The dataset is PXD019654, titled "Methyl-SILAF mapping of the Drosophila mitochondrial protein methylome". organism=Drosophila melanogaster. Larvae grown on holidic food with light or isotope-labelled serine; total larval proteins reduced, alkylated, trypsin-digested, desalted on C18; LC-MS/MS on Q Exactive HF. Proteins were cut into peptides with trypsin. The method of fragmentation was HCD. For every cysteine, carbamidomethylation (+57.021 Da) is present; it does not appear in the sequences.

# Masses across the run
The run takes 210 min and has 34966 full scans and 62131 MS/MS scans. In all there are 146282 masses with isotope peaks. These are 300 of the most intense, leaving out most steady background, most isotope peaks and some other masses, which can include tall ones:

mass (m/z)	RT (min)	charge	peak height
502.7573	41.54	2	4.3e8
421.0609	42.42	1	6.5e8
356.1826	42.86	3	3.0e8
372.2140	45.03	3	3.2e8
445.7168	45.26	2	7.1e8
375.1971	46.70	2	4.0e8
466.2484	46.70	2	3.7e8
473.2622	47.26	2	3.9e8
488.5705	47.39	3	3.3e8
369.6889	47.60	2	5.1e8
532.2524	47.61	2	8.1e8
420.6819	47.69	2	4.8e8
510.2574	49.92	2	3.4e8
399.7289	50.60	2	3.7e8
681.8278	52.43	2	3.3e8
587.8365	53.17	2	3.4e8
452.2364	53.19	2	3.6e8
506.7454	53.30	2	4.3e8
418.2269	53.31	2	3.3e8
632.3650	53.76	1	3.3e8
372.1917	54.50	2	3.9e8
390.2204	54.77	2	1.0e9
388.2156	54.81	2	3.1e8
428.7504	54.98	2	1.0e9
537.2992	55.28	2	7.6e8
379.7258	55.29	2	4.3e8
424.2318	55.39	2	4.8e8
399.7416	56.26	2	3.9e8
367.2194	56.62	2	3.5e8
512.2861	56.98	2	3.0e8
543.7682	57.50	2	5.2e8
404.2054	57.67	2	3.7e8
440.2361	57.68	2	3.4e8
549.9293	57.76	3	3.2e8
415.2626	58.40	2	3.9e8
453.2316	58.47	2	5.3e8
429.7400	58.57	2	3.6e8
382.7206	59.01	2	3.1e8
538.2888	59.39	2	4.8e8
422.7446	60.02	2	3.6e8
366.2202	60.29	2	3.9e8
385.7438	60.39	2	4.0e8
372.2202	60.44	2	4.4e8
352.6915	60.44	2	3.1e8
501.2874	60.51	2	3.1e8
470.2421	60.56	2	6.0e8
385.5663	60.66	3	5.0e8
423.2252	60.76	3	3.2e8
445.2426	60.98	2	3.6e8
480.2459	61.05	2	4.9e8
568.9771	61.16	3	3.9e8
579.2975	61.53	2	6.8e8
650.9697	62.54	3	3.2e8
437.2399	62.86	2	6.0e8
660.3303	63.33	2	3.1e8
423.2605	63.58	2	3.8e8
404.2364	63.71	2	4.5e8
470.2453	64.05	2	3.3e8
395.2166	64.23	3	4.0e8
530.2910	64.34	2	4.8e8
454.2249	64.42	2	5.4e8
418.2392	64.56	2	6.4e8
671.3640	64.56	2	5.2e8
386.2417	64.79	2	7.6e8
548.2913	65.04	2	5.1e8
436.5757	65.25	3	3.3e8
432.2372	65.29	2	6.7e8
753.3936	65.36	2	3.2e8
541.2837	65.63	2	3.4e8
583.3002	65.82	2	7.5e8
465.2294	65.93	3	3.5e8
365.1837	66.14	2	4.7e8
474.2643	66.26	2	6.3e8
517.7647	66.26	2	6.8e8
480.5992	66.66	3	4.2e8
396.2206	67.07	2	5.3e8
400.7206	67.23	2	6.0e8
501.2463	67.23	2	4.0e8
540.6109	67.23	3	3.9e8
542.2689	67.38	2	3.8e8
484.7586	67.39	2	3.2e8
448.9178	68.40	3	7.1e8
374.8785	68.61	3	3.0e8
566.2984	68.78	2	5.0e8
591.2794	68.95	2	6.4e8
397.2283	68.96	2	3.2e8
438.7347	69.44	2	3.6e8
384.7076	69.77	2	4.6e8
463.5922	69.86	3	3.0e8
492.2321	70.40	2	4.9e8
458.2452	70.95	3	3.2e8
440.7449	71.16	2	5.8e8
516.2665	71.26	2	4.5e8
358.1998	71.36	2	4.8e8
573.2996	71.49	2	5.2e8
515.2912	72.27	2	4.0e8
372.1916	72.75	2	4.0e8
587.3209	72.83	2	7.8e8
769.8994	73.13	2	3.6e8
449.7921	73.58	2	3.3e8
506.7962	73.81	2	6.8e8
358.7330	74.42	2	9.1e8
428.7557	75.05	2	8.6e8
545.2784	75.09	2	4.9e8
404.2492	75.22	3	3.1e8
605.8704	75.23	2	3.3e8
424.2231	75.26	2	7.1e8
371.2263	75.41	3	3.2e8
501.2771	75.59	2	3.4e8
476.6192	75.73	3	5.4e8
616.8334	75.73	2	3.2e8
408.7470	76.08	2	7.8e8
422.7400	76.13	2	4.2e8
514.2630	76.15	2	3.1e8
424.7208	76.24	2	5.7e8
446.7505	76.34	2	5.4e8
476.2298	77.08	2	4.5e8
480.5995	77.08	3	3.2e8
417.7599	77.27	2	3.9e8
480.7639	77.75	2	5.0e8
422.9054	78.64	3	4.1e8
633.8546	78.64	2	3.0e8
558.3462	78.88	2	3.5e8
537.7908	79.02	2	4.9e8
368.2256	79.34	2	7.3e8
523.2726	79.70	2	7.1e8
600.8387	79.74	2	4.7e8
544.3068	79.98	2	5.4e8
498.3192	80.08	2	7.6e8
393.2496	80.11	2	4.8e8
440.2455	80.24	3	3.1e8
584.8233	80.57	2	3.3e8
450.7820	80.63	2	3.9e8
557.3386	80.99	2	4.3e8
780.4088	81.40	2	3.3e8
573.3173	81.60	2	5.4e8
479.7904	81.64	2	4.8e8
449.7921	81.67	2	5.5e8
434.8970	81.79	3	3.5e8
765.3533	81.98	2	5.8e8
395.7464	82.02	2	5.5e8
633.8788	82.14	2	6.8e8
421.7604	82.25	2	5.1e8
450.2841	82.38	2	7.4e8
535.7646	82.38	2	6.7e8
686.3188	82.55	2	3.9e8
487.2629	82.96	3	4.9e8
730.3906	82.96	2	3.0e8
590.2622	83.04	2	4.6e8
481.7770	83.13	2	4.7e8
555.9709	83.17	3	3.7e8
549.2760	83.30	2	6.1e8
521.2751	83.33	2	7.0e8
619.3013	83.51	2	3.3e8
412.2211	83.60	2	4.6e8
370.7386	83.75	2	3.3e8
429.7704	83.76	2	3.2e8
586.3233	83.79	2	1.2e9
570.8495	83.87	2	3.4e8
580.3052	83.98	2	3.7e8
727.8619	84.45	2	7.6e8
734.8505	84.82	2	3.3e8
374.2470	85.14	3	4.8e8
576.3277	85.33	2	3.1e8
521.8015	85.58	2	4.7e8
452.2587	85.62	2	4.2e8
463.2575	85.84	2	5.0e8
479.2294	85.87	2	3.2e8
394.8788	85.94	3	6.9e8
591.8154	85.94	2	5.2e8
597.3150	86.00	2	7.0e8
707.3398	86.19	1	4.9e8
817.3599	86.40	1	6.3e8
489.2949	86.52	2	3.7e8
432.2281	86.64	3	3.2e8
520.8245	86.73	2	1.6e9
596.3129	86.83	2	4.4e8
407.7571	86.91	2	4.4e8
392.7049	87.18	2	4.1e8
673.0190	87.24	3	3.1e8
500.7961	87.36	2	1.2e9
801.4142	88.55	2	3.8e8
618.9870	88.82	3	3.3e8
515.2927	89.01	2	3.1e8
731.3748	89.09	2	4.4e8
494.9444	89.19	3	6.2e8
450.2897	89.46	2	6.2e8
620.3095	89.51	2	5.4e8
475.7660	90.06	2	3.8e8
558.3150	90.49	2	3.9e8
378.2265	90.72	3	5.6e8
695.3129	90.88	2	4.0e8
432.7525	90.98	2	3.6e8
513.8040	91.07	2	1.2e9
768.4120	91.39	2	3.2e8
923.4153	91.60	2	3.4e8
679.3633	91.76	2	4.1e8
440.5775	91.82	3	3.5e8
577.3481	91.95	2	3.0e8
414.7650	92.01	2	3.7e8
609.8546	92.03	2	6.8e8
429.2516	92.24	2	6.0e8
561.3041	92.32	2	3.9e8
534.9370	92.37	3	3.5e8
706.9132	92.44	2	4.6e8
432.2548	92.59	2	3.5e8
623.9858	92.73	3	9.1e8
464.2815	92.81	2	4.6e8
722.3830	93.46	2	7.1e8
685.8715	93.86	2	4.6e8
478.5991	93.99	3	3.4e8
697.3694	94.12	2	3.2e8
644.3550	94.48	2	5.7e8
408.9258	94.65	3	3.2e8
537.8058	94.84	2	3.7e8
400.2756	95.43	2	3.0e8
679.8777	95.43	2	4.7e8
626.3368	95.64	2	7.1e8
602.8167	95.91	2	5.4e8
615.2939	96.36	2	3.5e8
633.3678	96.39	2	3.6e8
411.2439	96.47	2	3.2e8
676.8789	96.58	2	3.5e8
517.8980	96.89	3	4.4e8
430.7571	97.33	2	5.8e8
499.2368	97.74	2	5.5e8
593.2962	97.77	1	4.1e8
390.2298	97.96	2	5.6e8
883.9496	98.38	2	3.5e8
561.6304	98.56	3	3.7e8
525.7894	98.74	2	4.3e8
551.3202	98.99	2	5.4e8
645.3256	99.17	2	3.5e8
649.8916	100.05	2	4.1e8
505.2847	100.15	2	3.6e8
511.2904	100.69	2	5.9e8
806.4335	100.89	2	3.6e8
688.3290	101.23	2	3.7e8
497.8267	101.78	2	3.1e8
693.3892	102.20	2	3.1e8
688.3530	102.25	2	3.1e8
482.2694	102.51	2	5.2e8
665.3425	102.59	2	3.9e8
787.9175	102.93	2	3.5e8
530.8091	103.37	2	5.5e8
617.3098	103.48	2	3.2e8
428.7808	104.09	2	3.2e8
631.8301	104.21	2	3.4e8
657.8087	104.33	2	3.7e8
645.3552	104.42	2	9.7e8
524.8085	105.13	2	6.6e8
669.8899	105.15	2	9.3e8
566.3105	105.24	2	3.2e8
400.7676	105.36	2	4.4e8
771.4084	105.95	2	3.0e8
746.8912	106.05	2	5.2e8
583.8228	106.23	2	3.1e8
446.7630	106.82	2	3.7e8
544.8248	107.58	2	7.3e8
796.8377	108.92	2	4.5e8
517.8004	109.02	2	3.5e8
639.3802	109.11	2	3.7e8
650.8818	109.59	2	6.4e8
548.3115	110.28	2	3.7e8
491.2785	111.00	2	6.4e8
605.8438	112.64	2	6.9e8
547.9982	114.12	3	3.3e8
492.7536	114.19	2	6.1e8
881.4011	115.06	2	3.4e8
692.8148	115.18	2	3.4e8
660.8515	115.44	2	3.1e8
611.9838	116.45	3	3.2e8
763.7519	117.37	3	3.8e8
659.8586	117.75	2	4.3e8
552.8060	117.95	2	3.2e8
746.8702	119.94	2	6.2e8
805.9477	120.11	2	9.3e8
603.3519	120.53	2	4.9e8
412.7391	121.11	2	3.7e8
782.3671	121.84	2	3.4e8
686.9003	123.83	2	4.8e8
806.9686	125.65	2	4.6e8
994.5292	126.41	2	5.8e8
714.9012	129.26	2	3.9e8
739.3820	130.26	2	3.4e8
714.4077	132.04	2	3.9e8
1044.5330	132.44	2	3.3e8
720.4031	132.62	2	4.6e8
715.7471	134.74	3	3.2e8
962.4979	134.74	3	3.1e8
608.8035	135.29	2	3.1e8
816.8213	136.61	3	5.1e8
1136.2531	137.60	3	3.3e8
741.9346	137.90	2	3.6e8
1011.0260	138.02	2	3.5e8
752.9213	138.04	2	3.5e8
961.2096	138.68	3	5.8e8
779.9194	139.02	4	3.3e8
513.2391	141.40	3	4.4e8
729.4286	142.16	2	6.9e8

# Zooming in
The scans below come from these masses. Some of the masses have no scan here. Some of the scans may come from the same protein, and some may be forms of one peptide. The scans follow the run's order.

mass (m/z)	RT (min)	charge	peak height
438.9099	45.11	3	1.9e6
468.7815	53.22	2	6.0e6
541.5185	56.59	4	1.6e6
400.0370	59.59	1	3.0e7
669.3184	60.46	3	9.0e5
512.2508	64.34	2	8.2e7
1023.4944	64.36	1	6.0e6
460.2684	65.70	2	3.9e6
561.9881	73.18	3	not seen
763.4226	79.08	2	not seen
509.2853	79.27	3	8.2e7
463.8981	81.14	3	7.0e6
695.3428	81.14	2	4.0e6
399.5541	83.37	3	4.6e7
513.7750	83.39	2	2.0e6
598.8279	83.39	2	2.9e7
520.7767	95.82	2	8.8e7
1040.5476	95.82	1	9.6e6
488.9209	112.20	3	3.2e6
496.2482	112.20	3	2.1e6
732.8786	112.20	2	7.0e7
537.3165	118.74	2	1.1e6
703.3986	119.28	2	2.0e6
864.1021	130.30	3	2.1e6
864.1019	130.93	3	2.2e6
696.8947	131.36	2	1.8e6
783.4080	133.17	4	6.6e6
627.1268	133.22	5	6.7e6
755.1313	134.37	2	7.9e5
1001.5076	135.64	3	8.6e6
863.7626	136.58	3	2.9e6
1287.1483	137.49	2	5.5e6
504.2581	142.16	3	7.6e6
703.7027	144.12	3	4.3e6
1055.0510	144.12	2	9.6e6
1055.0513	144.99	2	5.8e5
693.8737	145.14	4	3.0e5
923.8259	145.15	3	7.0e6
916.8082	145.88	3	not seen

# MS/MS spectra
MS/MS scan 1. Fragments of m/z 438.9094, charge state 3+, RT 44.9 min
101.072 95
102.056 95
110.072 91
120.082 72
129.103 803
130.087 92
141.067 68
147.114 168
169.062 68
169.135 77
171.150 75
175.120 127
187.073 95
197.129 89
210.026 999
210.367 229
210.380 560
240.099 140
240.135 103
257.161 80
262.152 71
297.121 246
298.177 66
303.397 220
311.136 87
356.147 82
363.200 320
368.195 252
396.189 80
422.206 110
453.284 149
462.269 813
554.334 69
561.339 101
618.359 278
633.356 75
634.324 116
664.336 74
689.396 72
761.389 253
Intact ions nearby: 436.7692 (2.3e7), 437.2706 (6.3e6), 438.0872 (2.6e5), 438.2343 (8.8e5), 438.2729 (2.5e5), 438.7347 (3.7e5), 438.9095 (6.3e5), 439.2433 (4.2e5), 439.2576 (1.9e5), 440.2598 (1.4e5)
Peak labels: immonium Q (101.072) | immonium E (102.056) | y1-H2O (129.103) | y1-NH3 (130.087) | y1 (147.114) | b2-NH3 (240.135) | b2 (257.161) | b4 (453.284) | b5 (554.334) | y5 (664.336) | y6 (761.389)
Proposed peptides:
- KQPVTPEEMKK - fairly high
Protein: Cytochrome c oxidase assembly protein COX16 homolog, mitochondrial (Q29QH7)
Likely interfering peptide: EGAGVVTSR, charge 2, m/z 438.24; its peaks: y1 (175.120) | b2 (187.073) | y2 (262.152) | y3 (363.200) | y4 (462.269) | y5 (561.339) | y6 (618.359) | y7 (689.396)

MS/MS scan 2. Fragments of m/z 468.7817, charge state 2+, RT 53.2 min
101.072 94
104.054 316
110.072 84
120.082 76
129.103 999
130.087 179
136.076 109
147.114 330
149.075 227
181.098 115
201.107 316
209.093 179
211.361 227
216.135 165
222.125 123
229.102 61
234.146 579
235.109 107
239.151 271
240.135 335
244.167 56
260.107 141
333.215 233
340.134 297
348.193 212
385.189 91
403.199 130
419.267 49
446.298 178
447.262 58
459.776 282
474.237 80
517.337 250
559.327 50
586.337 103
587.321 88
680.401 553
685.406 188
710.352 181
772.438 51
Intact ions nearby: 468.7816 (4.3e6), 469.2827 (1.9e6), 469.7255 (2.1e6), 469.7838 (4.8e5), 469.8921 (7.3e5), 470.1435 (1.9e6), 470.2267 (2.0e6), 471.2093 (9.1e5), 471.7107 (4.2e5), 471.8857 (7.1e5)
Peak labels: a1 (101.072) | y1-H2O (129.103) | y1-NH3 (130.087) | immonium Y (136.076) | y1 (147.114) | y2-H2O (216.135) | y2 (234.146) | YA internal (235.109) | b2-H2O (239.151) | b2-NH3 (240.135) | y3 (333.215) | YAL internal (348.193) | b3-NH3 (403.199) | y4 (446.298) | YALV internal (447.262) | precursor-H2O^2+ (459.776) | b4-NH3 (474.237) | y5 (517.337) | b5-H2O (586.337) | b5-NH3 (587.321) | y6 (680.401) | b6-H2O (685.406) | b7-H2O (772.438)
Proposed peptides:
- QKYALVSK - high
Protein: Trifunctional enzyme subunit alpha, mitochondrial (Mtpalpha, Q9V397)

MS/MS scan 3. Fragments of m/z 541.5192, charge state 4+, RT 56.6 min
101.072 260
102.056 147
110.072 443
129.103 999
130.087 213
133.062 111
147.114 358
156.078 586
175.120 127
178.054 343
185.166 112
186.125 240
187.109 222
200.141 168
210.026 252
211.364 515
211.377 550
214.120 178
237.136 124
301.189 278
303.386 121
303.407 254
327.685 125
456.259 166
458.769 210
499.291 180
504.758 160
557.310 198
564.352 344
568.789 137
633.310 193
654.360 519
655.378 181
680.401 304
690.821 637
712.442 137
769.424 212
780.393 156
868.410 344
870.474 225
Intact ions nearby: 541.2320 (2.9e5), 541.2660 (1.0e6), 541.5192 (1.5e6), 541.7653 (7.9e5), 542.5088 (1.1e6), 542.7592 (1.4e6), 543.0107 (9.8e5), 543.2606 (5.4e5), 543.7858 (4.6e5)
Peak labels: immonium Q (101.072) | immonium E (102.056) | immonium H (110.072) | y1 (156.078) | TAK internal (301.189) | y6^2+ (327.685) | y4 (456.259) | PTTAK internal (499.291) | b8^2+ (504.758) | y5 (557.310) | b9^2+ (568.789) | b10^2+ (633.310) | y6 (654.360) | b11^2+ (690.821)
Proposed peptides:
- RGPRPWEEQEDQPTTAKH picked at isotope +1 - fairly high
Protein: Cytochrome c oxidase assembly protein COX16 homolog, mitochondrial (Q29QH7)

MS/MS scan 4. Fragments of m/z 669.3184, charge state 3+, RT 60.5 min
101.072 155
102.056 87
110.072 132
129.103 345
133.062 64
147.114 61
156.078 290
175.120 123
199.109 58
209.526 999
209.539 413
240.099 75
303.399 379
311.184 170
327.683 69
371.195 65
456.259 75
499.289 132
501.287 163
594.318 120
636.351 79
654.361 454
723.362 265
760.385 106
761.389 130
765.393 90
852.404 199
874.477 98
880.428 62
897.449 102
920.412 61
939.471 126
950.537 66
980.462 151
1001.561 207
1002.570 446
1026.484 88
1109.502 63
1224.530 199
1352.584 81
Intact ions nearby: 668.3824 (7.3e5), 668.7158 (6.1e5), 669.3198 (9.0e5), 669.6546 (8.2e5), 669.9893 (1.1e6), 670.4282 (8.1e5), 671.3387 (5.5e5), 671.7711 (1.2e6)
Peak labels: immonium Q (101.072) | immonium E (102.056) | immonium H (110.072) | y1 (156.078) | b3 (311.184) | y6^2+ (327.683) | PTTA internal (371.195) | y4 (456.259) | PTTAK internal (499.289) | b5 (594.318) | y6-H2O (636.351) | y6 (654.361) | b6 (723.362) | y7-NH3 (765.393) | b7 (852.404) | y8-NH3 (880.428) | y8 (897.449) | b8 (980.462) | y9 (1026.484) | b9 (1109.502) | b10 (1224.530) | b11 (1352.584)
Proposed peptides:
- GPRPWEEQEDQPTTAKH - high
Protein: Cytochrome c oxidase assembly protein COX16 homolog, mitochondrial (Q29QH7)

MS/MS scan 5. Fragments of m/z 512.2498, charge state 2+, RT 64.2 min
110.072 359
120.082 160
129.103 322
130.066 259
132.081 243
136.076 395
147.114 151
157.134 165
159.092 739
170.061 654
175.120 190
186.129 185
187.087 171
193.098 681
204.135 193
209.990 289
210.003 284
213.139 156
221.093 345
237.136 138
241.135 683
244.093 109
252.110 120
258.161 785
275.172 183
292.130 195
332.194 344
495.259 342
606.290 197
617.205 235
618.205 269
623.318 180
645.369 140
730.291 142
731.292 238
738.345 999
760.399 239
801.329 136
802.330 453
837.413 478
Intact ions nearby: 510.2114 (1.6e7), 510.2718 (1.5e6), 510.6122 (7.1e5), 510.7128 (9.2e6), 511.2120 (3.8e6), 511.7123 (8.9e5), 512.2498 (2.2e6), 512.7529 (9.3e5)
Peak labels: y1-H2O (129.103) | immonium Y (136.076) | y1 (147.114) | immonium W (159.092) | y2 (204.135) | a2 (258.161) | y3 (275.172) | YGA internal (292.130) | y4 (332.194) | y5 (495.259) | y6-NH3 (606.290) | y6 (623.318) | y7 (738.345) | y8 (837.413)
Proposed peptides:
- WVDQYGAGK - high
Protein: Trifunctional enzyme subunit alpha, mitochondrial (Mtpalpha, Q9V397)

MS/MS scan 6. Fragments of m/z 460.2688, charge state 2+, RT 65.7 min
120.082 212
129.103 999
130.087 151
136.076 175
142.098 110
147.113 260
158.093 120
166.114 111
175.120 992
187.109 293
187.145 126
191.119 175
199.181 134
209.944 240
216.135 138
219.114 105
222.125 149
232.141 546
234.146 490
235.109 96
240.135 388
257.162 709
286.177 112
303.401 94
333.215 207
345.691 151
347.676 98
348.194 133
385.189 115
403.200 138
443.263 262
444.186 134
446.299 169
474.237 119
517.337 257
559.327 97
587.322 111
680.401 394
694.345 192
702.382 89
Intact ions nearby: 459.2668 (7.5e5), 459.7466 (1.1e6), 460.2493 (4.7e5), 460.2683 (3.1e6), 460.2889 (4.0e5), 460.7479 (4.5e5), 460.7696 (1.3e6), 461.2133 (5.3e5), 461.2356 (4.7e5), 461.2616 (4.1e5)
Relative to scan 2, this peptide measures about 17.03 Da lighter. Recurring here: scan 2's y1, y2, y3, y4, y5 and y6.
Peak labels: y1-H2O (129.103) | y1-NH3 (130.087) | immonium Y (136.076) | y1 (147.113) | y2-H2O (216.135) | b2-H2O (222.125) | y2 (234.146) | b2 (240.135) | y3 (333.215) | YAL internal (348.194) | b3-H2O (385.189) | b3 (403.200) | y4 (446.299) | b4 (474.237) | y5 (517.337) | a5 (559.327) | b5 (587.322) | y6 (680.401)
Proposed peptides:
- (-17.03)-QKYALVSK - high
Protein: Trifunctional enzyme subunit alpha, mitochondrial (Mtpalpha, Q9V397)

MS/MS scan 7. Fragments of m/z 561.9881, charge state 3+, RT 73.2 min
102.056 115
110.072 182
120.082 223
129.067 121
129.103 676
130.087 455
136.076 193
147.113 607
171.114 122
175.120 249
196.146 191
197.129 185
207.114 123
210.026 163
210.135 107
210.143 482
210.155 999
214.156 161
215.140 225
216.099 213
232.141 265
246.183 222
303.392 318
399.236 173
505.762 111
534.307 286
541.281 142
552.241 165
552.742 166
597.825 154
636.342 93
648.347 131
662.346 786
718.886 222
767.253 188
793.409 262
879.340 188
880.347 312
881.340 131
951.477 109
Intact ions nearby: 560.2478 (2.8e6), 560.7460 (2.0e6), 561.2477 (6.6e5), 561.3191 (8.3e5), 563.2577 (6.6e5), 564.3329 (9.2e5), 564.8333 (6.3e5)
Peak labels: immonium E (102.056) | y1-H2O (129.103) | y1-NH3 (130.087) | y1 (147.113) | y2 (246.183) | b9^2+ (505.762) | b10^2+ (541.281) | b11^2+ (597.825) | b12^2+ (662.346) | b13^2+ (718.886)
Proposed peptides:
- RGTRPVNNDALEIVK picked at isotope +2 - fairly high
Protein: Trifunctional enzyme subunit alpha, mitochondrial (Mtpalpha, Q9V397)

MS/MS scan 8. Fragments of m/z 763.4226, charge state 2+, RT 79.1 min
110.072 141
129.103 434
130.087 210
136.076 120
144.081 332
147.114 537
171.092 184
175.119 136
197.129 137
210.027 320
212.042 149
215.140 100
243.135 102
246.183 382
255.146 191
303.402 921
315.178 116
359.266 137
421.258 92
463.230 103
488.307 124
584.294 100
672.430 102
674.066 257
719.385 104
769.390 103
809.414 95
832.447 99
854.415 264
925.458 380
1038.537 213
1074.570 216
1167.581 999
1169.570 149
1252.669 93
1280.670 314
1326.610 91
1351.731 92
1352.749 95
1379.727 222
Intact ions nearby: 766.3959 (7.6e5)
Peak labels: y1-H2O (129.103) | y1-NH3 (130.087) | y1 (147.114) | PV internal (197.129) | LE-CO internal (215.140) | LE internal (243.135) | y2 (246.183) | b3 (315.178) | y3 (359.266) | b9^2+ (463.230) | y4 (488.307) | b11^2+ (584.294) | y6 (672.430) | b8 (854.415) | b9 (925.458) | b10 (1038.537) | b11 (1167.581) | a12 (1252.669) | b12 (1280.670) | a13 (1351.731) | b13 (1379.727)
Proposed peptides:
- GTRPVNNDALEIVK - high
Protein: Trifunctional enzyme subunit alpha, mitochondrial (Mtpalpha, Q9V397)

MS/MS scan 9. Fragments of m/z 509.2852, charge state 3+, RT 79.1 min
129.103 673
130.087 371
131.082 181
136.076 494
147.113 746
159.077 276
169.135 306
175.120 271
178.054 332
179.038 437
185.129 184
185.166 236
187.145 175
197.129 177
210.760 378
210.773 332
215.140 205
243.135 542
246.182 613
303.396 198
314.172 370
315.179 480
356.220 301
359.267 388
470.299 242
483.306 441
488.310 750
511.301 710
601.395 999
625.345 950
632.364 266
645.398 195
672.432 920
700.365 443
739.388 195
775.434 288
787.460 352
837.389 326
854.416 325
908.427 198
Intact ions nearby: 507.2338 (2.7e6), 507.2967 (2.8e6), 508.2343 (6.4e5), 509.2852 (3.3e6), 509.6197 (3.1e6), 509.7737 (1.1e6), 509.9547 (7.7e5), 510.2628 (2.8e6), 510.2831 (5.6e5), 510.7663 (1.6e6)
The same neutral mass as scan 8, in a different charge state and at about the same time. Shared peaks include that scan's b3, b8, y1, y2, y3, y4 and y6.
Peak labels: y1-H2O (129.103) | y1-NH3 (130.087) | a2 (131.082) | y1 (147.113) | b2 (159.077) | PV-CO internal (169.135) | AL internal (185.129) | PV internal (197.129) | LE-CO internal (215.140) | LE internal (243.135) | y2 (246.182) | ALE internal (314.172) | b3 (315.179) | LEI internal (356.220) | y3 (359.267) | y4-H2O (470.299) | a5 (483.306) | y4 (488.310) | b5 (511.301) | y5 (601.395) | b6 (625.345) | y6 (672.432) | b7 (739.388) | y7 (787.460) | b8-NH3 (837.389) | b8 (854.416) | b9-NH3 (908.427)
Proposed peptides:
- GTRPVNNDALEIVK - high
Protein: Trifunctional enzyme subunit alpha, mitochondrial (Mtpalpha, Q9V397)

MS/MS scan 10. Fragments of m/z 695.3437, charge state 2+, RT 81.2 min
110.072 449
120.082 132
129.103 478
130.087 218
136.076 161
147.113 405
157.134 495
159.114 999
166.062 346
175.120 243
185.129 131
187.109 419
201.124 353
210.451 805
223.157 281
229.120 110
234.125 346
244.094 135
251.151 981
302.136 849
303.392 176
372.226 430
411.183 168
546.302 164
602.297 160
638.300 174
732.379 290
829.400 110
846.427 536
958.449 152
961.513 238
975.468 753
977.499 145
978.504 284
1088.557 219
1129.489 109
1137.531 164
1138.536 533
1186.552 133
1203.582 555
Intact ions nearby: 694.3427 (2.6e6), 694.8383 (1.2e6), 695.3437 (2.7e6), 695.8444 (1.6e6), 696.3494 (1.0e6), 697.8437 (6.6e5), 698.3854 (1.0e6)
Peak labels: a2 (159.114) | y1 (175.120) | b2 (187.109) | DI-CO internal (201.124) | DI internal (229.120) | EN internal (244.094) | b3 (302.136) | y4 (546.302) | y9^2+ (602.297) | y5 (732.379) | y6-NH3 (829.400) | y6 (846.427) | y7-NH3 (958.449) | y7 (975.468) | y8 (1088.557) | y9-NH3 (1186.552) | y9 (1203.582)
Proposed peptides:
- SVDIENWENKR - high
Protein: Cytochrome c oxidase assembly protein COX16 homolog, mitochondrial (Q29QH7)

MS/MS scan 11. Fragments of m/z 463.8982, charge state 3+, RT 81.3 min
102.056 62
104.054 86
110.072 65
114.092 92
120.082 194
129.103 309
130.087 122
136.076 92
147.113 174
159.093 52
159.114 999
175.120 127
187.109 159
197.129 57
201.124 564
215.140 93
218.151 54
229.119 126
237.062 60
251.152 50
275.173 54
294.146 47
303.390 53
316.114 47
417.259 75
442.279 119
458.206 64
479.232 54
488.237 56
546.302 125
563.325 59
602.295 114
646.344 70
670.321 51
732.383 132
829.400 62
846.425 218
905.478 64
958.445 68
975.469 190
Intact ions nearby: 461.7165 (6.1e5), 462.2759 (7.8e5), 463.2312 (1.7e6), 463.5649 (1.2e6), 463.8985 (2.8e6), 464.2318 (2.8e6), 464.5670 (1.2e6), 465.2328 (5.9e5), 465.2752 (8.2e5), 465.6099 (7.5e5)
The same neutral mass as scan 10, in a different charge state and at about the same time. Recurring here: scan 10's b2, y1, y4, y5, y6, y7 and y9^2+.
Peak labels: immonium E (102.056) | immonium W (159.093) | a2 (159.114) | y1 (175.120) | b2 (187.109) | DI-CO internal (201.124) | DI internal (229.119) | y3 (417.259) | y7-H2O^2+ (479.232) | y7^2+ (488.237) | y4 (546.302) | y9^2+ (602.295) | y5 (732.383) | y6-NH3 (829.400) | y6 (846.425) | y7-NH3 (958.445) | y7 (975.469)
Proposed peptides:
- SVDIENWENKR - high
Protein: Cytochrome c oxidase assembly protein COX16 homolog, mitochondrial (Q29QH7)

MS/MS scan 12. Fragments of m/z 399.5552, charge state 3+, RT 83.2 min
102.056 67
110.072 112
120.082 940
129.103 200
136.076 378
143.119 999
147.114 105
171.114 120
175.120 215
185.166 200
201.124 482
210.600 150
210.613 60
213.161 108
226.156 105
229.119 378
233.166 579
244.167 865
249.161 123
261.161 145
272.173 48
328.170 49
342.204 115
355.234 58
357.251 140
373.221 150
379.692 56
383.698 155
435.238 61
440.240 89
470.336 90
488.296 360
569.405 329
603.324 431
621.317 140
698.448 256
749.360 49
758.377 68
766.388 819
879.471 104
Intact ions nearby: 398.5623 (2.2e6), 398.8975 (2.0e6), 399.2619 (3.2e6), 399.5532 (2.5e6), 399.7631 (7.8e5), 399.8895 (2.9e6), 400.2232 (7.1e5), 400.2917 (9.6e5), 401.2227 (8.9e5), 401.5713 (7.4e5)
Peak labels: immonium F (120.082) | immonium Y (136.076) | a2 (143.119) | b2 (171.114) | y1 (175.120) | IF-CO internal (233.166) | IF internal (261.161) | y6^2+ (383.698) | y7^2+ (440.240) | y4 (488.296) | y5 (603.324) | y6-NH3 (749.360) | b7 (766.388) | y7 (879.471)
Proposed peptides:
- GIFLYDGQKR - high
Protein: Trifunctional enzyme subunit alpha, mitochondrial (Mtpalpha, Q9V397)
Likely interfering peptide: VEVLLPK, charge 2, m/z 399.26; its peaks: y1 (147.114) | b2 (229.119) | y2 (244.167) | y3 (357.251) | y4 (470.336) | y5 (569.405) | y6 (698.448)

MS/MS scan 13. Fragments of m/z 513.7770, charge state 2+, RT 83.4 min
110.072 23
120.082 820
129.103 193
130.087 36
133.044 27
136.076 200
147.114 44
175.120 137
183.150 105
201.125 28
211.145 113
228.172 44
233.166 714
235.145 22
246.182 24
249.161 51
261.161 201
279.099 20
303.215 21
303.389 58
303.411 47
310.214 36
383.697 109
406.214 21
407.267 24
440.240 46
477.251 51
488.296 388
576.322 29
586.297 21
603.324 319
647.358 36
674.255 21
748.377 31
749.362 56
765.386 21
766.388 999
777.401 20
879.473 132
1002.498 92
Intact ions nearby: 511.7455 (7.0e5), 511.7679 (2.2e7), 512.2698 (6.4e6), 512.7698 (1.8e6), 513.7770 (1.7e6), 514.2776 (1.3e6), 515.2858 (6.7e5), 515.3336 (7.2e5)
Against scan 12, this peptide measures about 170.10 Da lighter. The two peak together, so the shorter may have broken off the longer in the ion source. Shared peaks include that scan's y1, y4, y5, y6^2+, y7 and y7^2+.
Peak labels: immonium F (120.082) | immonium Y (136.076) | y1 (175.120) | a2 (233.166) | b2 (261.161) | YD internal (279.099) | y2 (303.215) | y6^2+ (383.697) | b3-H2O (406.214) | y7^2+ (440.240) | y4 (488.296) | y5-NH3 (586.297) | y5 (603.324) | y6-H2O (748.377) | y6-NH3 (749.362) | y6 (766.388) | y7 (879.473)
Proposed peptides:
- FLYDGQKR - high
Protein: Trifunctional enzyme subunit alpha, mitochondrial (Mtpalpha, Q9V397)

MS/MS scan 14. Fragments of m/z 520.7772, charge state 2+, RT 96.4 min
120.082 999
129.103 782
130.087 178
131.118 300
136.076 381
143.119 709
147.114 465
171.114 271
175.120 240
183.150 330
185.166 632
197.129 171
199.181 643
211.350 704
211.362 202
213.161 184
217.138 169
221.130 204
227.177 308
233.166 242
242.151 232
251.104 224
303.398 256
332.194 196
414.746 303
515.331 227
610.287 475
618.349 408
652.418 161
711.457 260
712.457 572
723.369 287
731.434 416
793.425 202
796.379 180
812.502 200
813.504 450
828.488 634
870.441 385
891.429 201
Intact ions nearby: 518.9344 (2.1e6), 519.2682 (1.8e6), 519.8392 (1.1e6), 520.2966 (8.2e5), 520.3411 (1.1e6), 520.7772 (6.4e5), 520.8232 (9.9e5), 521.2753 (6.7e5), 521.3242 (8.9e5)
Relative to scan 12, this peptide measures about 156.10 Da lighter. The peaks in common include scan 12's b2. Shifted by that mass: scan 12's y4 to 332.194 (y3 here), y7 to 723.369 (y6 here).
Peak labels: immonium F (120.082) | y1-H2O (129.103) | y1-NH3 (130.087) | immonium Y (136.076) | a2 (143.119) | y1 (147.114) | b2 (171.114) | y3 (332.194) | y5 (610.287) | y6 (723.369) | y7 (870.441)
Proposed peptides:
- GIFLYDGQK - high
Protein: Trifunctional enzyme subunit alpha, mitochondrial (Mtpalpha, Q9V397)

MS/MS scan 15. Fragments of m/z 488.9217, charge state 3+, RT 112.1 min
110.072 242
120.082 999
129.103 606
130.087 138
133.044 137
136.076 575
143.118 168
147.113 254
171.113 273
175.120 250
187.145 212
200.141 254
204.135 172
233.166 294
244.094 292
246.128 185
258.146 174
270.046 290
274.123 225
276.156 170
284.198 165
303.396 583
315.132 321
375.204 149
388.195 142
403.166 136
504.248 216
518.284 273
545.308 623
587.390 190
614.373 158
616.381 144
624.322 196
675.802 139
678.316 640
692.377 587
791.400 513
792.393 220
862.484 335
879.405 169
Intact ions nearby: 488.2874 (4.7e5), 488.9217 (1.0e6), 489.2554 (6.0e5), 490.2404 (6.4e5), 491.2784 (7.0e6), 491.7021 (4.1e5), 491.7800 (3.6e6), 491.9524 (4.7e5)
Peak labels: immonium F (120.082) | y1-H2O (129.103) | y1-NH3 (130.087) | immonium C(cam) (133.044) | y1 (147.113) | a2 (233.166) | y2-H2O (258.146) | y2 (276.156) | AVL internal (284.198) | NEA internal (315.132) | b3 (375.204) | CLE internal (403.166) | b4 (504.248) | y4 (518.284) | y5 (678.316) | y6 (791.400)
Proposed peptides:
- FINEAVLCLEEK - high
Protein: Trifunctional enzyme subunit alpha, mitochondrial (Mtpalpha, Q9V397)

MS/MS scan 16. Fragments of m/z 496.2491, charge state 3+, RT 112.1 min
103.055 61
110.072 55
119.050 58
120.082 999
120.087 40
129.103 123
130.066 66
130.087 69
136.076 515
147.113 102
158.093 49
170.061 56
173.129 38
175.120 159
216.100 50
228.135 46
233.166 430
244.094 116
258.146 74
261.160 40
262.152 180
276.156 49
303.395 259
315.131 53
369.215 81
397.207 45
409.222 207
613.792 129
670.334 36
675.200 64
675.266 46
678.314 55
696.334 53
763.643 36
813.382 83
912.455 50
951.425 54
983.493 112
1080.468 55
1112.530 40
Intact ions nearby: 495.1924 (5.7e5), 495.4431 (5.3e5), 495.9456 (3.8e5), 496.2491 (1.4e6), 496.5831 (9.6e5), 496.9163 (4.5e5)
Relative to scan 15, the neutral mass is about 21.98 Da heavier. Shared peaks include that scan's y1 and y2. Shifted by that mass: scan 15's y6 to 813.382.
Peak labels: immonium F (120.082) | y1-H2O (129.103) | y2-NH3^2+ (130.066) | y1-NH3 (130.087) | y1 (147.113) | NE-CO internal (216.100) | IN internal (228.135) | a2 (233.166) | NE internal (244.094) | y2-H2O (258.146) | b2 (261.160) | y2 (276.156) | NEA internal (315.131) | y10^2+ (613.792) | y11^2+ (670.334) | y6 (813.382) | y7 (912.455) | y8 (983.493) | y9 (1112.530)
Proposed peptides:
- FINEAVLCLEEK, carrying a sodium ion in place of a proton (+21.982 Da) at an undetermined site - fairly high
Protein: Trifunctional enzyme subunit alpha, mitochondrial (Mtpalpha, Q9V397)

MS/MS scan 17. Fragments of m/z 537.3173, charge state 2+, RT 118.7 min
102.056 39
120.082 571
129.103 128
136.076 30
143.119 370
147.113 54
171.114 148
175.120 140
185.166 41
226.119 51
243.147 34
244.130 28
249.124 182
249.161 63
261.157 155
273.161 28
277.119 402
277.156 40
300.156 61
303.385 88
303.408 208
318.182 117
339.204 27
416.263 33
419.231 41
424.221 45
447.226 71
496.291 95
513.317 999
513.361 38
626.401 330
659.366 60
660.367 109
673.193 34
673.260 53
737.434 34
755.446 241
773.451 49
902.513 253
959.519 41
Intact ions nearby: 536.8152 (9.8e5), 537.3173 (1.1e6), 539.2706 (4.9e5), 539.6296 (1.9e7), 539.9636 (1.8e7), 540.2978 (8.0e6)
Peak labels: immonium E (102.056) | immonium F (120.082) | a2 (143.119) | b2 (171.114) | y1 (175.120) | FE-CO internal (249.124) | FE internal (277.119) | b3 (318.182) | PLQ internal (339.204) | y3 (416.263) | a4 (419.231) | b4 (447.226) | y4-NH3 (496.291) | y4 (513.317) | y5 (626.401) | y6-H2O (737.434) | y6 (755.446) | y7 (902.513)
Proposed peptides:
- GIFEIPLQR picked at isotope +1 - high
Protein: IP08228p (CG15912, Q4V6J9)

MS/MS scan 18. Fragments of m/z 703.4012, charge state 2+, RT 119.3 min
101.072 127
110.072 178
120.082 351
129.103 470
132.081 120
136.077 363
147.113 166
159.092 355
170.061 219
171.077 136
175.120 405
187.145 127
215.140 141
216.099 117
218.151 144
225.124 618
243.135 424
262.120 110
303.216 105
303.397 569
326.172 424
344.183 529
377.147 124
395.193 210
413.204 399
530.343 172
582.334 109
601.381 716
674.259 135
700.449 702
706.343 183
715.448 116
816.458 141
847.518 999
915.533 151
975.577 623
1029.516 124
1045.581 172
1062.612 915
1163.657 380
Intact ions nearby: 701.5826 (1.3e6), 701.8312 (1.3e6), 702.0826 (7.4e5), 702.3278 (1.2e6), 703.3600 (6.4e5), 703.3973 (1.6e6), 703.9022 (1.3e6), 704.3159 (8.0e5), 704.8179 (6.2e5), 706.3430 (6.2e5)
Peak labels: immonium Q (101.072) | immonium F (120.082) | y1 (175.120) | a2 (215.140) | SQ internal (216.099) | b2-H2O (225.124) | b2 (243.135) | y2 (303.216) | b3-H2O (326.172) | b3 (344.183) | b4-H2O (413.204) | y4 (530.343) | y10^2+ (582.334) | y5 (601.381) | y6 (700.449) | b6 (706.343) | y7 (847.518) | y8 (975.577) | y9-NH3 (1045.581) | y9 (1062.612) | y10 (1163.657)
Proposed peptides:
- (+42.01)-SLTSQFVANLKR - fairly high
Protein: IP08228p (CG15912, Q4V6J9)

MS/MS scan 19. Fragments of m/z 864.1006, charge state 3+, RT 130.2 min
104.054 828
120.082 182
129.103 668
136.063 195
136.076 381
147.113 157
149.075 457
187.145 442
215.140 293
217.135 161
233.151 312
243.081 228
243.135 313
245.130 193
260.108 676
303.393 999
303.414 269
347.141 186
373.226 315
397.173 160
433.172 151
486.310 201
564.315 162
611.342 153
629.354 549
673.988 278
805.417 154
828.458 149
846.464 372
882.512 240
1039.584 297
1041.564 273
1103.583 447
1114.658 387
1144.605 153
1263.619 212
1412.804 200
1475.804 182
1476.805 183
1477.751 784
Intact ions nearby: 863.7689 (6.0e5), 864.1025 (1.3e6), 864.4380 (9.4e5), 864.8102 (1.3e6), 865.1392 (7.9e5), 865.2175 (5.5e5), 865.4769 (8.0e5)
Peak labels: immonium M (104.054) | immonium F (120.082) | y1-H2O (129.103) | immonium Y (136.076) | y1 (147.113) | b2-NH3 (243.081) | b2 (260.108) | b3 (347.141) | PFK internal (373.226) | y10-CH4SO (1039.584) | y10 (1103.583) | y13 (1475.804) | y13 isotope (1476.805)
Proposed peptides:
- MQSYAELYGAPFKPAQTLLDM(+15.99)AK picked at isotope +1 - low
Protein: Trifunctional enzyme subunit alpha, mitochondrial (Mtpalpha, Q9V397), if the peptide is right

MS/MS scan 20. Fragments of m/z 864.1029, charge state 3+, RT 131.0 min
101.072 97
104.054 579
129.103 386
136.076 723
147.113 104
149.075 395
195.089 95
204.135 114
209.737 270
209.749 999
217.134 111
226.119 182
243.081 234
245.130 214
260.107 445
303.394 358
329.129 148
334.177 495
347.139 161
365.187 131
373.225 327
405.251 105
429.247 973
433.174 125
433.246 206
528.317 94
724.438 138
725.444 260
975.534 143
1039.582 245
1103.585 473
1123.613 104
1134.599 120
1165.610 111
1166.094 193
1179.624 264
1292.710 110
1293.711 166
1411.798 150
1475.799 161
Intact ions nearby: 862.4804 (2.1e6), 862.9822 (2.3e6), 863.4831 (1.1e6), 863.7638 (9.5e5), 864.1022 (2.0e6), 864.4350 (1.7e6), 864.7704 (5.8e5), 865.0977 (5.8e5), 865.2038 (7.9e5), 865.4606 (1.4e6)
Peak labels: immonium Q (101.072) | immonium M (104.054) | y1-H2O (129.103) | immonium Y (136.076) | y1 (147.113) | GAP internal (226.119) | b2-NH3 (243.081) | b2 (260.107) | b3-H2O (329.129) | LYG internal (334.177) | b3 (347.139) | y3 (365.187) | PFK internal (373.225) | y10-CH4SO (1039.582) | y10 (1103.585) | y13-CH4SO (1411.798) | y13 (1475.799)
Proposed peptides:
- MQSYAELYGAPFKPAQTLLDM(+15.99)AK picked at isotope +1 - fairly high
Protein: Trifunctional enzyme subunit alpha, mitochondrial (Mtpalpha, Q9V397)

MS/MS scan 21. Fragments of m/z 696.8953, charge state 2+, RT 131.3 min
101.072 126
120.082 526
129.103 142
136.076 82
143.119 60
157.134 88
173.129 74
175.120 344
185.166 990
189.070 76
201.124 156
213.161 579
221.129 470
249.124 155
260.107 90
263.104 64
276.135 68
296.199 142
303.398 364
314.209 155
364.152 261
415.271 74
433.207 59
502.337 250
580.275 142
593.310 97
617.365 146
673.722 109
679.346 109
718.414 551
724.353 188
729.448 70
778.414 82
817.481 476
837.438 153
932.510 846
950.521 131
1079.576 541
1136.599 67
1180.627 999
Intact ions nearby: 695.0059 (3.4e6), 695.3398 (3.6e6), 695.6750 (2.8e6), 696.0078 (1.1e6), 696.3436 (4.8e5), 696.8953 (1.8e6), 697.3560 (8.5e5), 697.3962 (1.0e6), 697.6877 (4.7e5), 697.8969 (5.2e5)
Peak labels: immonium F (120.082) | VT-CO internal (173.129) | y1 (175.120) | a2 (185.166) | VT internal (201.124) | b2 (213.161) | TF-CO internal (221.129) | TF internal (249.124) | FD internal (263.104) | b3-H2O (296.199) | b3 (314.209) | TFD internal (364.152) | y4 (502.337) | y5 (617.365) | y6 (718.414) | y7 (817.481) | y8 (932.510) | y9 (1079.576) | y10 (1180.627)
Proposed peptides:
- LVTFDVTDTLLR - high
Protein: IP08228p (CG15912, Q4V6J9)
Likely interfering peptide: LAQELLMSLSMR, charge 2, m/z 696.38; its peaks: y5 (593.310) | y6 (724.353) | y7 (837.438) | y8 (950.521)

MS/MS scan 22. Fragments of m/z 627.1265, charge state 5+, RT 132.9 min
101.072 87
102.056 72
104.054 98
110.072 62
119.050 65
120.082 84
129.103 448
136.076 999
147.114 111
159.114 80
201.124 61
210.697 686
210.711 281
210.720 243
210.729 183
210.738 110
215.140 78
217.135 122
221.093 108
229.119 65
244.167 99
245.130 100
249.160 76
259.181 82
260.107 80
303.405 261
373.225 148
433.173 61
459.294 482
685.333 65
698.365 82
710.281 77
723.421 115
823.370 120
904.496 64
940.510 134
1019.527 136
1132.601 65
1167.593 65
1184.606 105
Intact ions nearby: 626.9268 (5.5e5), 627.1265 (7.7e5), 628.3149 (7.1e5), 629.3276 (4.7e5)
Peak labels: immonium Q (101.072) | immonium E (102.056) | immonium M (104.054) | immonium F (120.082) | y1-H2O (129.103) | immonium Y (136.076) | y1 (147.114) | b2 (260.107) | PFK internal (373.225) | y4 (459.294) | b6 (710.281) | b7 (823.370) | y8 (904.496) | y9 (1019.527) | y10 (1132.601)
Proposed peptides:
- MQSYAELYGAPFKPAQTLLDMAKDPSKK picked at isotope +3 - fairly high
Protein: Trifunctional enzyme subunit alpha, mitochondrial (Mtpalpha, Q9V397)

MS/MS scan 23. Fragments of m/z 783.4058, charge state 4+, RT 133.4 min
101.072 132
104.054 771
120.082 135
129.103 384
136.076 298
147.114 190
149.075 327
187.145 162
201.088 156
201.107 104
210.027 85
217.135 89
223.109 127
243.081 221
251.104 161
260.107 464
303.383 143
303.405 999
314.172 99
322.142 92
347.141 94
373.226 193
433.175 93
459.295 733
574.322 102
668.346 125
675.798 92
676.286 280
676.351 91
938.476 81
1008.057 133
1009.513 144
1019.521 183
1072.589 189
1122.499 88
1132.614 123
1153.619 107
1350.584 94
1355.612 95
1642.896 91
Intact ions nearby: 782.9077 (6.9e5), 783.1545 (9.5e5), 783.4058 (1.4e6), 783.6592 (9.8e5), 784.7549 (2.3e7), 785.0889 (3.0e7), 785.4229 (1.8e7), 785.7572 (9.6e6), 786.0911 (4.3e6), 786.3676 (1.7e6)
Peak labels: immonium Q (101.072) | immonium M (104.054) | immonium F (120.082) | y1-H2O (129.103) | immonium Y (136.076) | y1 (147.114) | AE internal (201.088) | SY-CO internal (223.109) | b2-NH3 (243.081) | SY internal (251.104) | b2 (260.107) | AEL internal (314.172) | SYA internal (322.142) | b3 (347.141) | PFK internal (373.226) | y4 (459.295) | y5 (574.322) | y18^2+ (1008.057) | y9 (1019.521) | y10 (1132.614) | y21^2+ (1153.619) | y15 (1642.896)
Proposed peptides:
- MQSYAELYGAPFKPAQTLLDMAKDPSKK picked at isotope +2 - fairly high
Protein: Trifunctional enzyme subunit alpha, mitochondrial (Mtpalpha, Q9V397)

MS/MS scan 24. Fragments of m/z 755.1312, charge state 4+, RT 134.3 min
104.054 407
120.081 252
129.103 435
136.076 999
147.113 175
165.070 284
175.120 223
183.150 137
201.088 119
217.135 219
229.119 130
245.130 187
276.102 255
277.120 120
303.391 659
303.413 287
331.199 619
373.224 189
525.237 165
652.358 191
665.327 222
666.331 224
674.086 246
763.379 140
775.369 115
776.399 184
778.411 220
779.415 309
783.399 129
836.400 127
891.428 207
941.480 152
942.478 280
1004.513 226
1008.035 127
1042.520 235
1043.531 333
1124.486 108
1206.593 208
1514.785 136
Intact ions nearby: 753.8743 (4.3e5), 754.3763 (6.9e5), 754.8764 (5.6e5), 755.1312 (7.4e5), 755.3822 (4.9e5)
Peak labels: immonium M (104.054) | immonium F (120.081) | y1-H2O (129.103) | immonium Y (136.076) | y1 (147.113) | b2 (276.102) | y3 (331.199) | PFK internal (373.224) | b7-CH4SO (775.369) | y7 (776.399) | y8 (891.428) | y9 (1004.513) | y19^2+ (1008.035) | y14 (1514.785)
Proposed peptides:
- M(+15.99)QSYAELYGAPFKPAQTLLDMAKDPSK picked at isotope +1 - fairly high
Protein: Trifunctional enzyme subunit alpha, mitochondrial (Mtpalpha, Q9V397)

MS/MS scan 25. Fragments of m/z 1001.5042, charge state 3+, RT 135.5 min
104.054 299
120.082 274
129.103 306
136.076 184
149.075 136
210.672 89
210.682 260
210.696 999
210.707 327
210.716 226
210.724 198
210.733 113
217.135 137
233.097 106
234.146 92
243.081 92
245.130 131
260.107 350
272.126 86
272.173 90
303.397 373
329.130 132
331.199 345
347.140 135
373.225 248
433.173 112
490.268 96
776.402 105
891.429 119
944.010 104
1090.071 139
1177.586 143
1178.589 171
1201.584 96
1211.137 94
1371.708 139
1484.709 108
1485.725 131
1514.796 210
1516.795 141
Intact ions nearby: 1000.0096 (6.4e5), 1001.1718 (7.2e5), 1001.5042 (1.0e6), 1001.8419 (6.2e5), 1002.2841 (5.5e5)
Peak labels: immonium M (104.054) | immonium F (120.082) | y1-H2O (129.103) | immonium Y (136.076) | y2 (234.146) | b2-NH3 (243.081) | b2 (260.107) | b3-H2O (329.130) | y3 (331.199) | b3 (347.140) | PFK internal (373.225) | y7 (776.402) | y8 (891.429) | y17^2+ (944.010) | y14 (1514.796)
Proposed peptides:
- MQSYAELYGAPFKPAQTLLDMAKDPSK picked at isotope +2 - fairly high
Protein: Trifunctional enzyme subunit alpha, mitochondrial (Mtpalpha, Q9V397)

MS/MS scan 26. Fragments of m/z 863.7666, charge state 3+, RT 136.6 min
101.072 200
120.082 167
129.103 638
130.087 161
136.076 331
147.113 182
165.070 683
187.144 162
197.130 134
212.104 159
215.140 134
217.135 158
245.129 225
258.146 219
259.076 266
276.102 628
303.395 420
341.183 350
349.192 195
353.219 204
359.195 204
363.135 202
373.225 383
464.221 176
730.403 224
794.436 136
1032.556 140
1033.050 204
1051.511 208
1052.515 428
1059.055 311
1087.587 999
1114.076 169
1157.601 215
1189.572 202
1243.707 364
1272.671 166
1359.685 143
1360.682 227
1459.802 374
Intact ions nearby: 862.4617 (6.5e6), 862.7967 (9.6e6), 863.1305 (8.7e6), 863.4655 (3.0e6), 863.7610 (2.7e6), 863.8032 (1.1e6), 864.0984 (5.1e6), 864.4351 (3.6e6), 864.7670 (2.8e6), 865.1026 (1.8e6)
Peak labels: immonium Q (101.072) | immonium F (120.082) | y1-H2O (129.103) | y1-NH3 (130.087) | immonium Y (136.076) | y1 (147.113) | TL-CO internal (187.144) | TL-H2O internal (197.130) | b2-CH4SO (212.104) | TL internal (215.140) | PF-CO internal (217.135) | PF internal (245.129) | b2-NH3 (259.076) | b2 (276.102) | y3 (349.192) | b3 (363.135) | PFK internal (373.225) | y4 (464.221) | y13^2+ (730.403) | y15^2+ (794.436) | y19^2+ (1032.556) | y19^2+ isotope (1033.050) | y10 (1087.587) | y20^2+ (1114.076) | y21^2+ (1157.601) | y13 (1459.802)
Proposed peptides:
- M(+15.99)QSYAELYGAPFKPAQTLLDMAK - fairly high
Protein: Trifunctional enzyme subunit alpha, mitochondrial (Mtpalpha, Q9V397)

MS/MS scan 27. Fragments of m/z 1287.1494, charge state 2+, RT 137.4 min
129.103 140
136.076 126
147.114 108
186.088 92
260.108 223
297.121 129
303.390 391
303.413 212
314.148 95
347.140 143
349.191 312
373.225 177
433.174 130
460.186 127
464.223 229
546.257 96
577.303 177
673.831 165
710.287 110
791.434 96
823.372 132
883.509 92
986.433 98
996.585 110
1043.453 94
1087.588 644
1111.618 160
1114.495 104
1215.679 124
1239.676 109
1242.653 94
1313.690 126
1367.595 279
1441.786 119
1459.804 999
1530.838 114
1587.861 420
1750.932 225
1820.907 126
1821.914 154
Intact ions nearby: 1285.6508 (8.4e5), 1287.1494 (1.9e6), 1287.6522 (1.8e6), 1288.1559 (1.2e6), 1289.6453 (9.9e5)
Compared with scan 26, this peptide measures about 15.99 Da lighter. The peaks in common include scan 26's y1, y3, y4, y10 and y13. Shifted by that mass: scan 26's b2 to 260.108, b3 to 347.140.
Peak labels: y1-H2O (129.103) | immonium Y (136.076) | y1 (147.114) | b2 (260.108) | b3 (347.140) | y3 (349.191) | PFK internal (373.225) | y4 (464.223) | y5 (577.303) | b6 (710.287) | y7 (791.434) | b7 (823.372) | b8 (986.433) | b9 (1043.453) | y10 (1087.588) | b10 (1114.495) | y11 (1215.679) | y13-H2O (1441.786) | y13 (1459.804) | y14 (1530.838) | y15 (1587.861) | y16 (1750.932)
Proposed peptides:
- MQSYAELYGAPFKPAQTLLDMAK - high
Protein: Trifunctional enzyme subunit alpha, mitochondrial (Mtpalpha, Q9V397)

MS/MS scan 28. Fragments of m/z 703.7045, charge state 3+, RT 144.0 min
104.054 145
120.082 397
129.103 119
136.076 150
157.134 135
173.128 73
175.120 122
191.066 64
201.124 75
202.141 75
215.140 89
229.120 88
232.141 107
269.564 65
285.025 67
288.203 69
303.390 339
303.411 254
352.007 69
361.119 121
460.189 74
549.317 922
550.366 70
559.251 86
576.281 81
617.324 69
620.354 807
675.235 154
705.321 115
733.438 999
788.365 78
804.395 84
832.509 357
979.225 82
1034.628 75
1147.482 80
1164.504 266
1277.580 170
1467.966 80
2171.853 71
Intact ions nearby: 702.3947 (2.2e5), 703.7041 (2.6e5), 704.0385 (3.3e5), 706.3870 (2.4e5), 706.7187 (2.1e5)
Peak labels: immonium M (104.054) | immonium F (120.082) | y1 (175.120) | EV-CO internal (201.124) | EV internal (229.120) | y2 (232.141) | MND internal (361.119) | VMND internal (460.189) | y5 (549.317) | b6-NH3 (559.251) | b6 (576.281) | y6 (620.354) | b7 (705.321) | y7 (733.438) | b8 (804.395) | y8 (832.509) | b11-NH3 (1147.482) | b11 (1164.504) | b12 (1277.580)
Proposed peptides:
- FSGGNLEVMNDLVLAGFLGR - high
Protein: Trifunctional enzyme subunit alpha, mitochondrial (Mtpalpha, Q9V397)

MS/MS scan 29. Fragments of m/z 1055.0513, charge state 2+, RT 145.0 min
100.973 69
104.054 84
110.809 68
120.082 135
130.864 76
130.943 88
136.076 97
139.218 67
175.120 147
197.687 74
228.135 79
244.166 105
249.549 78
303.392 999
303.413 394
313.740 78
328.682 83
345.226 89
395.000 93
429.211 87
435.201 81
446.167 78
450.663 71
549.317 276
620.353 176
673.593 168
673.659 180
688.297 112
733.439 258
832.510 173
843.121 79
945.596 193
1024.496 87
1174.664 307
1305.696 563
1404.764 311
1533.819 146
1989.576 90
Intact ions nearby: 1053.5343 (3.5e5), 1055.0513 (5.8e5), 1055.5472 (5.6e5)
Same neutral mass as scan 28, at another charge. Recurring here: scan 28's y1, y5, y6, y7 and y8.
Peak labels: immonium M (104.054) | immonium F (120.082) | y1 (175.120) | NL internal (228.135) | y3 (345.226) | b5-NH3 (446.167) | y5 (549.317) | y6 (620.353) | b7-NH3 (688.297) | y7 (733.439) | y8 (832.510) | y9 (945.596) | y11 (1174.664) | y12 (1305.696) | y13 (1404.764) | y14 (1533.819)
Proposed peptides:
- FSGGNLEVMNDLVLAGFLGR - high
Protein: Trifunctional enzyme subunit alpha, mitochondrial (Mtpalpha, Q9V397)

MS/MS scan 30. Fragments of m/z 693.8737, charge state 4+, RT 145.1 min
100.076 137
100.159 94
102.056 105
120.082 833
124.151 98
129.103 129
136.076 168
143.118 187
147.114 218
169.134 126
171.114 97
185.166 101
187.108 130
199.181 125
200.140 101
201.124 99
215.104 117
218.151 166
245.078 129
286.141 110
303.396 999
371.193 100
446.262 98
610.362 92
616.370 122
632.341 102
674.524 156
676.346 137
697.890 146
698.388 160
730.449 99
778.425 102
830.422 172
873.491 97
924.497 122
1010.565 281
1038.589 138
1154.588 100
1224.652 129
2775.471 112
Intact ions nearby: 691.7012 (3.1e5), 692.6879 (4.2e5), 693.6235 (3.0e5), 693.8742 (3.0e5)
Peak labels: immonium E (102.056) | immonium F (120.082) | y1-H2O (129.103) | y1 (147.114) | y2-H2O (200.140) | y2-NH3 (201.124) | y2 (218.151) | EVG internal (286.141) | y4 (446.262) | y6 (616.370) | b7 (676.346) | y14^2+ (697.890) | y14^2+ isotope (698.388) | b9-H2O (830.422) | y10 (1010.565) | y12 (1224.652)
Proposed peptides:
- FGFPVGAATLADEVGIDVGSHIAVDLAK picked at isotope +3 - fairly high
Protein: Trifunctional enzyme subunit alpha, mitochondrial (Mtpalpha, Q9V397)

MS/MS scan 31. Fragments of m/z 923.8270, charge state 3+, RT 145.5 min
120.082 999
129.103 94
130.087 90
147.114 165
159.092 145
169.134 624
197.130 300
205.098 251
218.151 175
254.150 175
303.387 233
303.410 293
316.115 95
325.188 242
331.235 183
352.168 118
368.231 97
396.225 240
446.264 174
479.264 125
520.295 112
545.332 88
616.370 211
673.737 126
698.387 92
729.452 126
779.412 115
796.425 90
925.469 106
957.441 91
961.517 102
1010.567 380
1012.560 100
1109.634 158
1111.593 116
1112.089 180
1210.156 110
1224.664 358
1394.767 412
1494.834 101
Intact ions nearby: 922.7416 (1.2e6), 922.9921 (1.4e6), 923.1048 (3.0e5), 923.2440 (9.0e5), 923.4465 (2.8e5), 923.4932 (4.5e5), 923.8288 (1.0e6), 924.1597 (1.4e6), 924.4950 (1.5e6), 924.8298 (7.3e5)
Peak labels: immonium F (120.082) | y1-H2O (129.103) | y1-NH3 (130.087) | y1 (147.114) | PV-CO internal (169.134) | PV internal (197.130) | b2 (205.098) | y2 (218.151) | PVG internal (254.150) | ADE internal (316.115) | PVGA internal (325.188) | y3 (331.235) | b3 (352.168) | PVGAA internal (396.225) | y4 (446.264) | y5 (545.332) | y6 (616.370) | y7 (729.452) | b10 (961.517) | y10 (1010.567) | y11 (1109.634) | y23^2+ (1111.593) | y23^2+ isotope (1112.089) | y12 (1224.664) | y14 (1394.767)
Proposed peptides:
- FGFPVGAATLADEVGIDVGSHIAVDLAK - high
Protein: Trifunctional enzyme subunit alpha, mitochondrial (Mtpalpha, Q9V397)

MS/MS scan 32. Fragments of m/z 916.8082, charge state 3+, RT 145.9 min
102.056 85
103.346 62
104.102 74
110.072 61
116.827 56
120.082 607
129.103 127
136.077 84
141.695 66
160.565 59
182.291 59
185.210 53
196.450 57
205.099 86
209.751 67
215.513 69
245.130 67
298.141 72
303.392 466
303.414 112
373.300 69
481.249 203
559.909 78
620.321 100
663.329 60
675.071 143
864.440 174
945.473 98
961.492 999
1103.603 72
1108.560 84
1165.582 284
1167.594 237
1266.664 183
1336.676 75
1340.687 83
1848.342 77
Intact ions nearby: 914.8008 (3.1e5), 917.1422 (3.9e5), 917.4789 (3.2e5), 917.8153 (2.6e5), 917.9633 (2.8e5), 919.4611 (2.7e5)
Peak labels: immonium E (102.056) | immonium F (120.082) | FG internal (205.099) | FP internal (245.130) | y9^2+ (481.249) | y6 (620.321) | y8 (864.440) | y9 (961.492) | y10 (1108.560) | y11 (1165.582) | b12 (1167.594) | b13 (1266.664)
Proposed peptides:
- ILDSPLEGDVGAVFGLGFPPFSGGPFR - fairly high
Protein: Trifunctional enzyme subunit alpha, mitochondrial (Mtpalpha, Q9V397)

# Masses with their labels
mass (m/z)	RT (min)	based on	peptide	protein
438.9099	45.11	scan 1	KQPVTPEEMKK	Cytochrome c oxidase assembly protein COX16 homolog, mitochondrial (Q29QH7)
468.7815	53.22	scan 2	QKYALVSK	Mtpalpha
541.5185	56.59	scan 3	RGPRPWEEQEDQPTTAKH picked at isotope +1	Cytochrome c oxidase assembly protein COX16 homolog, mitochondrial (Q29QH7)
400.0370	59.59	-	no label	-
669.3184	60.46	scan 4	GPRPWEEQEDQPTTAKH	Cytochrome c oxidase assembly protein COX16 homolog, mitochondrial (Q29QH7)
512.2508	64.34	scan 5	WVDQYGAGK	Mtpalpha
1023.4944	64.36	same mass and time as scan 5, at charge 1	WVDQYGAGK	Mtpalpha
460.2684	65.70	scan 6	(-17.03)-QKYALVSK	Mtpalpha
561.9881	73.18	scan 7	RGTRPVNNDALEIVK picked at isotope +2	Mtpalpha
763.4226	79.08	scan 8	GTRPVNNDALEIVK	Mtpalpha
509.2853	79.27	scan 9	GTRPVNNDALEIVK	Mtpalpha
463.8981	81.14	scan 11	SVDIENWENKR	Cytochrome c oxidase assembly protein COX16 homolog, mitochondrial (Q29QH7)
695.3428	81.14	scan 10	SVDIENWENKR	Cytochrome c oxidase assembly protein COX16 homolog, mitochondrial (Q29QH7)
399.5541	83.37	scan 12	GIFLYDGQKR	Mtpalpha
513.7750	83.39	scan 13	FLYDGQKR	Mtpalpha
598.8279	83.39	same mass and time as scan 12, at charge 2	GIFLYDGQKR	Mtpalpha
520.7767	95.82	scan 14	GIFLYDGQK	Mtpalpha
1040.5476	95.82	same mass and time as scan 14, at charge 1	GIFLYDGQK	Mtpalpha
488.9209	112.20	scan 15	FINEAVLCLEEK	Mtpalpha
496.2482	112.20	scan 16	FINEAVLCLEEK + a sodium ion in place of a proton (+21.982 Da) (site open)	Mtpalpha
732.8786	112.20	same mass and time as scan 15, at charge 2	FINEAVLCLEEK	Mtpalpha
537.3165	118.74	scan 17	GIFEIPLQR picked at isotope +1	IP08228p (Q4V6J9)
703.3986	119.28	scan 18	(+42.01)-SLTSQFVANLKR	IP08228p (Q4V6J9)
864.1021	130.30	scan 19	MQSYAELYGAPFKPAQTLLDM(+15.99)AK picked at isotope +1 (uncertain)	Mtpalpha, if the peptide is right
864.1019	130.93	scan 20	MQSYAELYGAPFKPAQTLLDM(+15.99)AK picked at isotope +1	Mtpalpha
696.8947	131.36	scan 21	LVTFDVTDTLLR	IP08228p (Q4V6J9)
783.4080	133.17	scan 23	MQSYAELYGAPFKPAQTLLDMAKDPSKK picked at isotope +2	Mtpalpha
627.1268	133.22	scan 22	MQSYAELYGAPFKPAQTLLDMAKDPSKK picked at isotope +3	Mtpalpha
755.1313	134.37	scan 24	M(+15.99)QSYAELYGAPFKPAQTLLDMAKDPSK picked at isotope +1	Mtpalpha
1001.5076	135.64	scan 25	MQSYAELYGAPFKPAQTLLDMAKDPSK picked at isotope +2	Mtpalpha
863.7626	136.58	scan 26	M(+15.99)QSYAELYGAPFKPAQTLLDMAK	Mtpalpha
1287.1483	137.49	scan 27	MQSYAELYGAPFKPAQTLLDMAK	Mtpalpha
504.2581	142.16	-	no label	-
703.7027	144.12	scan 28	FSGGNLEVMNDLVLAGFLGR	Mtpalpha
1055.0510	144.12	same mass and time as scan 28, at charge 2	FSGGNLEVMNDLVLAGFLGR	Mtpalpha
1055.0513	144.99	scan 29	FSGGNLEVMNDLVLAGFLGR	Mtpalpha
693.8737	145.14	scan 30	FGFPVGAATLADEVGIDVGSHIAVDLAK picked at isotope +3	Mtpalpha
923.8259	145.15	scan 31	FGFPVGAATLADEVGIDVGSHIAVDLAK	Mtpalpha
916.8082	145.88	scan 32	ILDSPLEGDVGAVFGLGFPPFSGGPFR	Mtpalpha

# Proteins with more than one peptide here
- Scans 1, 3, 4, 10 and 11: 4 peptides of Cytochrome c oxidase assembly protein COX16 homolog, mitochondrial (Q29QH7). These scans cover residues 48-58 and 80-107 of its 107 residues.
- Scans 2, 5, 6, 7, 8, 9, 12, 13, 14, 15, 16, 20, 22, 23, 24, 25, 26, 27, 28, 29, 30, 31 and 32: 14 peptides of Trifunctional enzyme subunit alpha, mitochondrial (Mtpalpha, Q9V397). These scans cover residues 590-617, 623-642, 647-678, 694-741 and 746-773 of its 783 residues. Scan 19 may belong here too.
- Scans 17, 18 and 21: 3 peptides of IP08228p (CG15912, Q4V6J9). These scans cover residues 3-14, 17-28 and 181-189 of its 247 residues.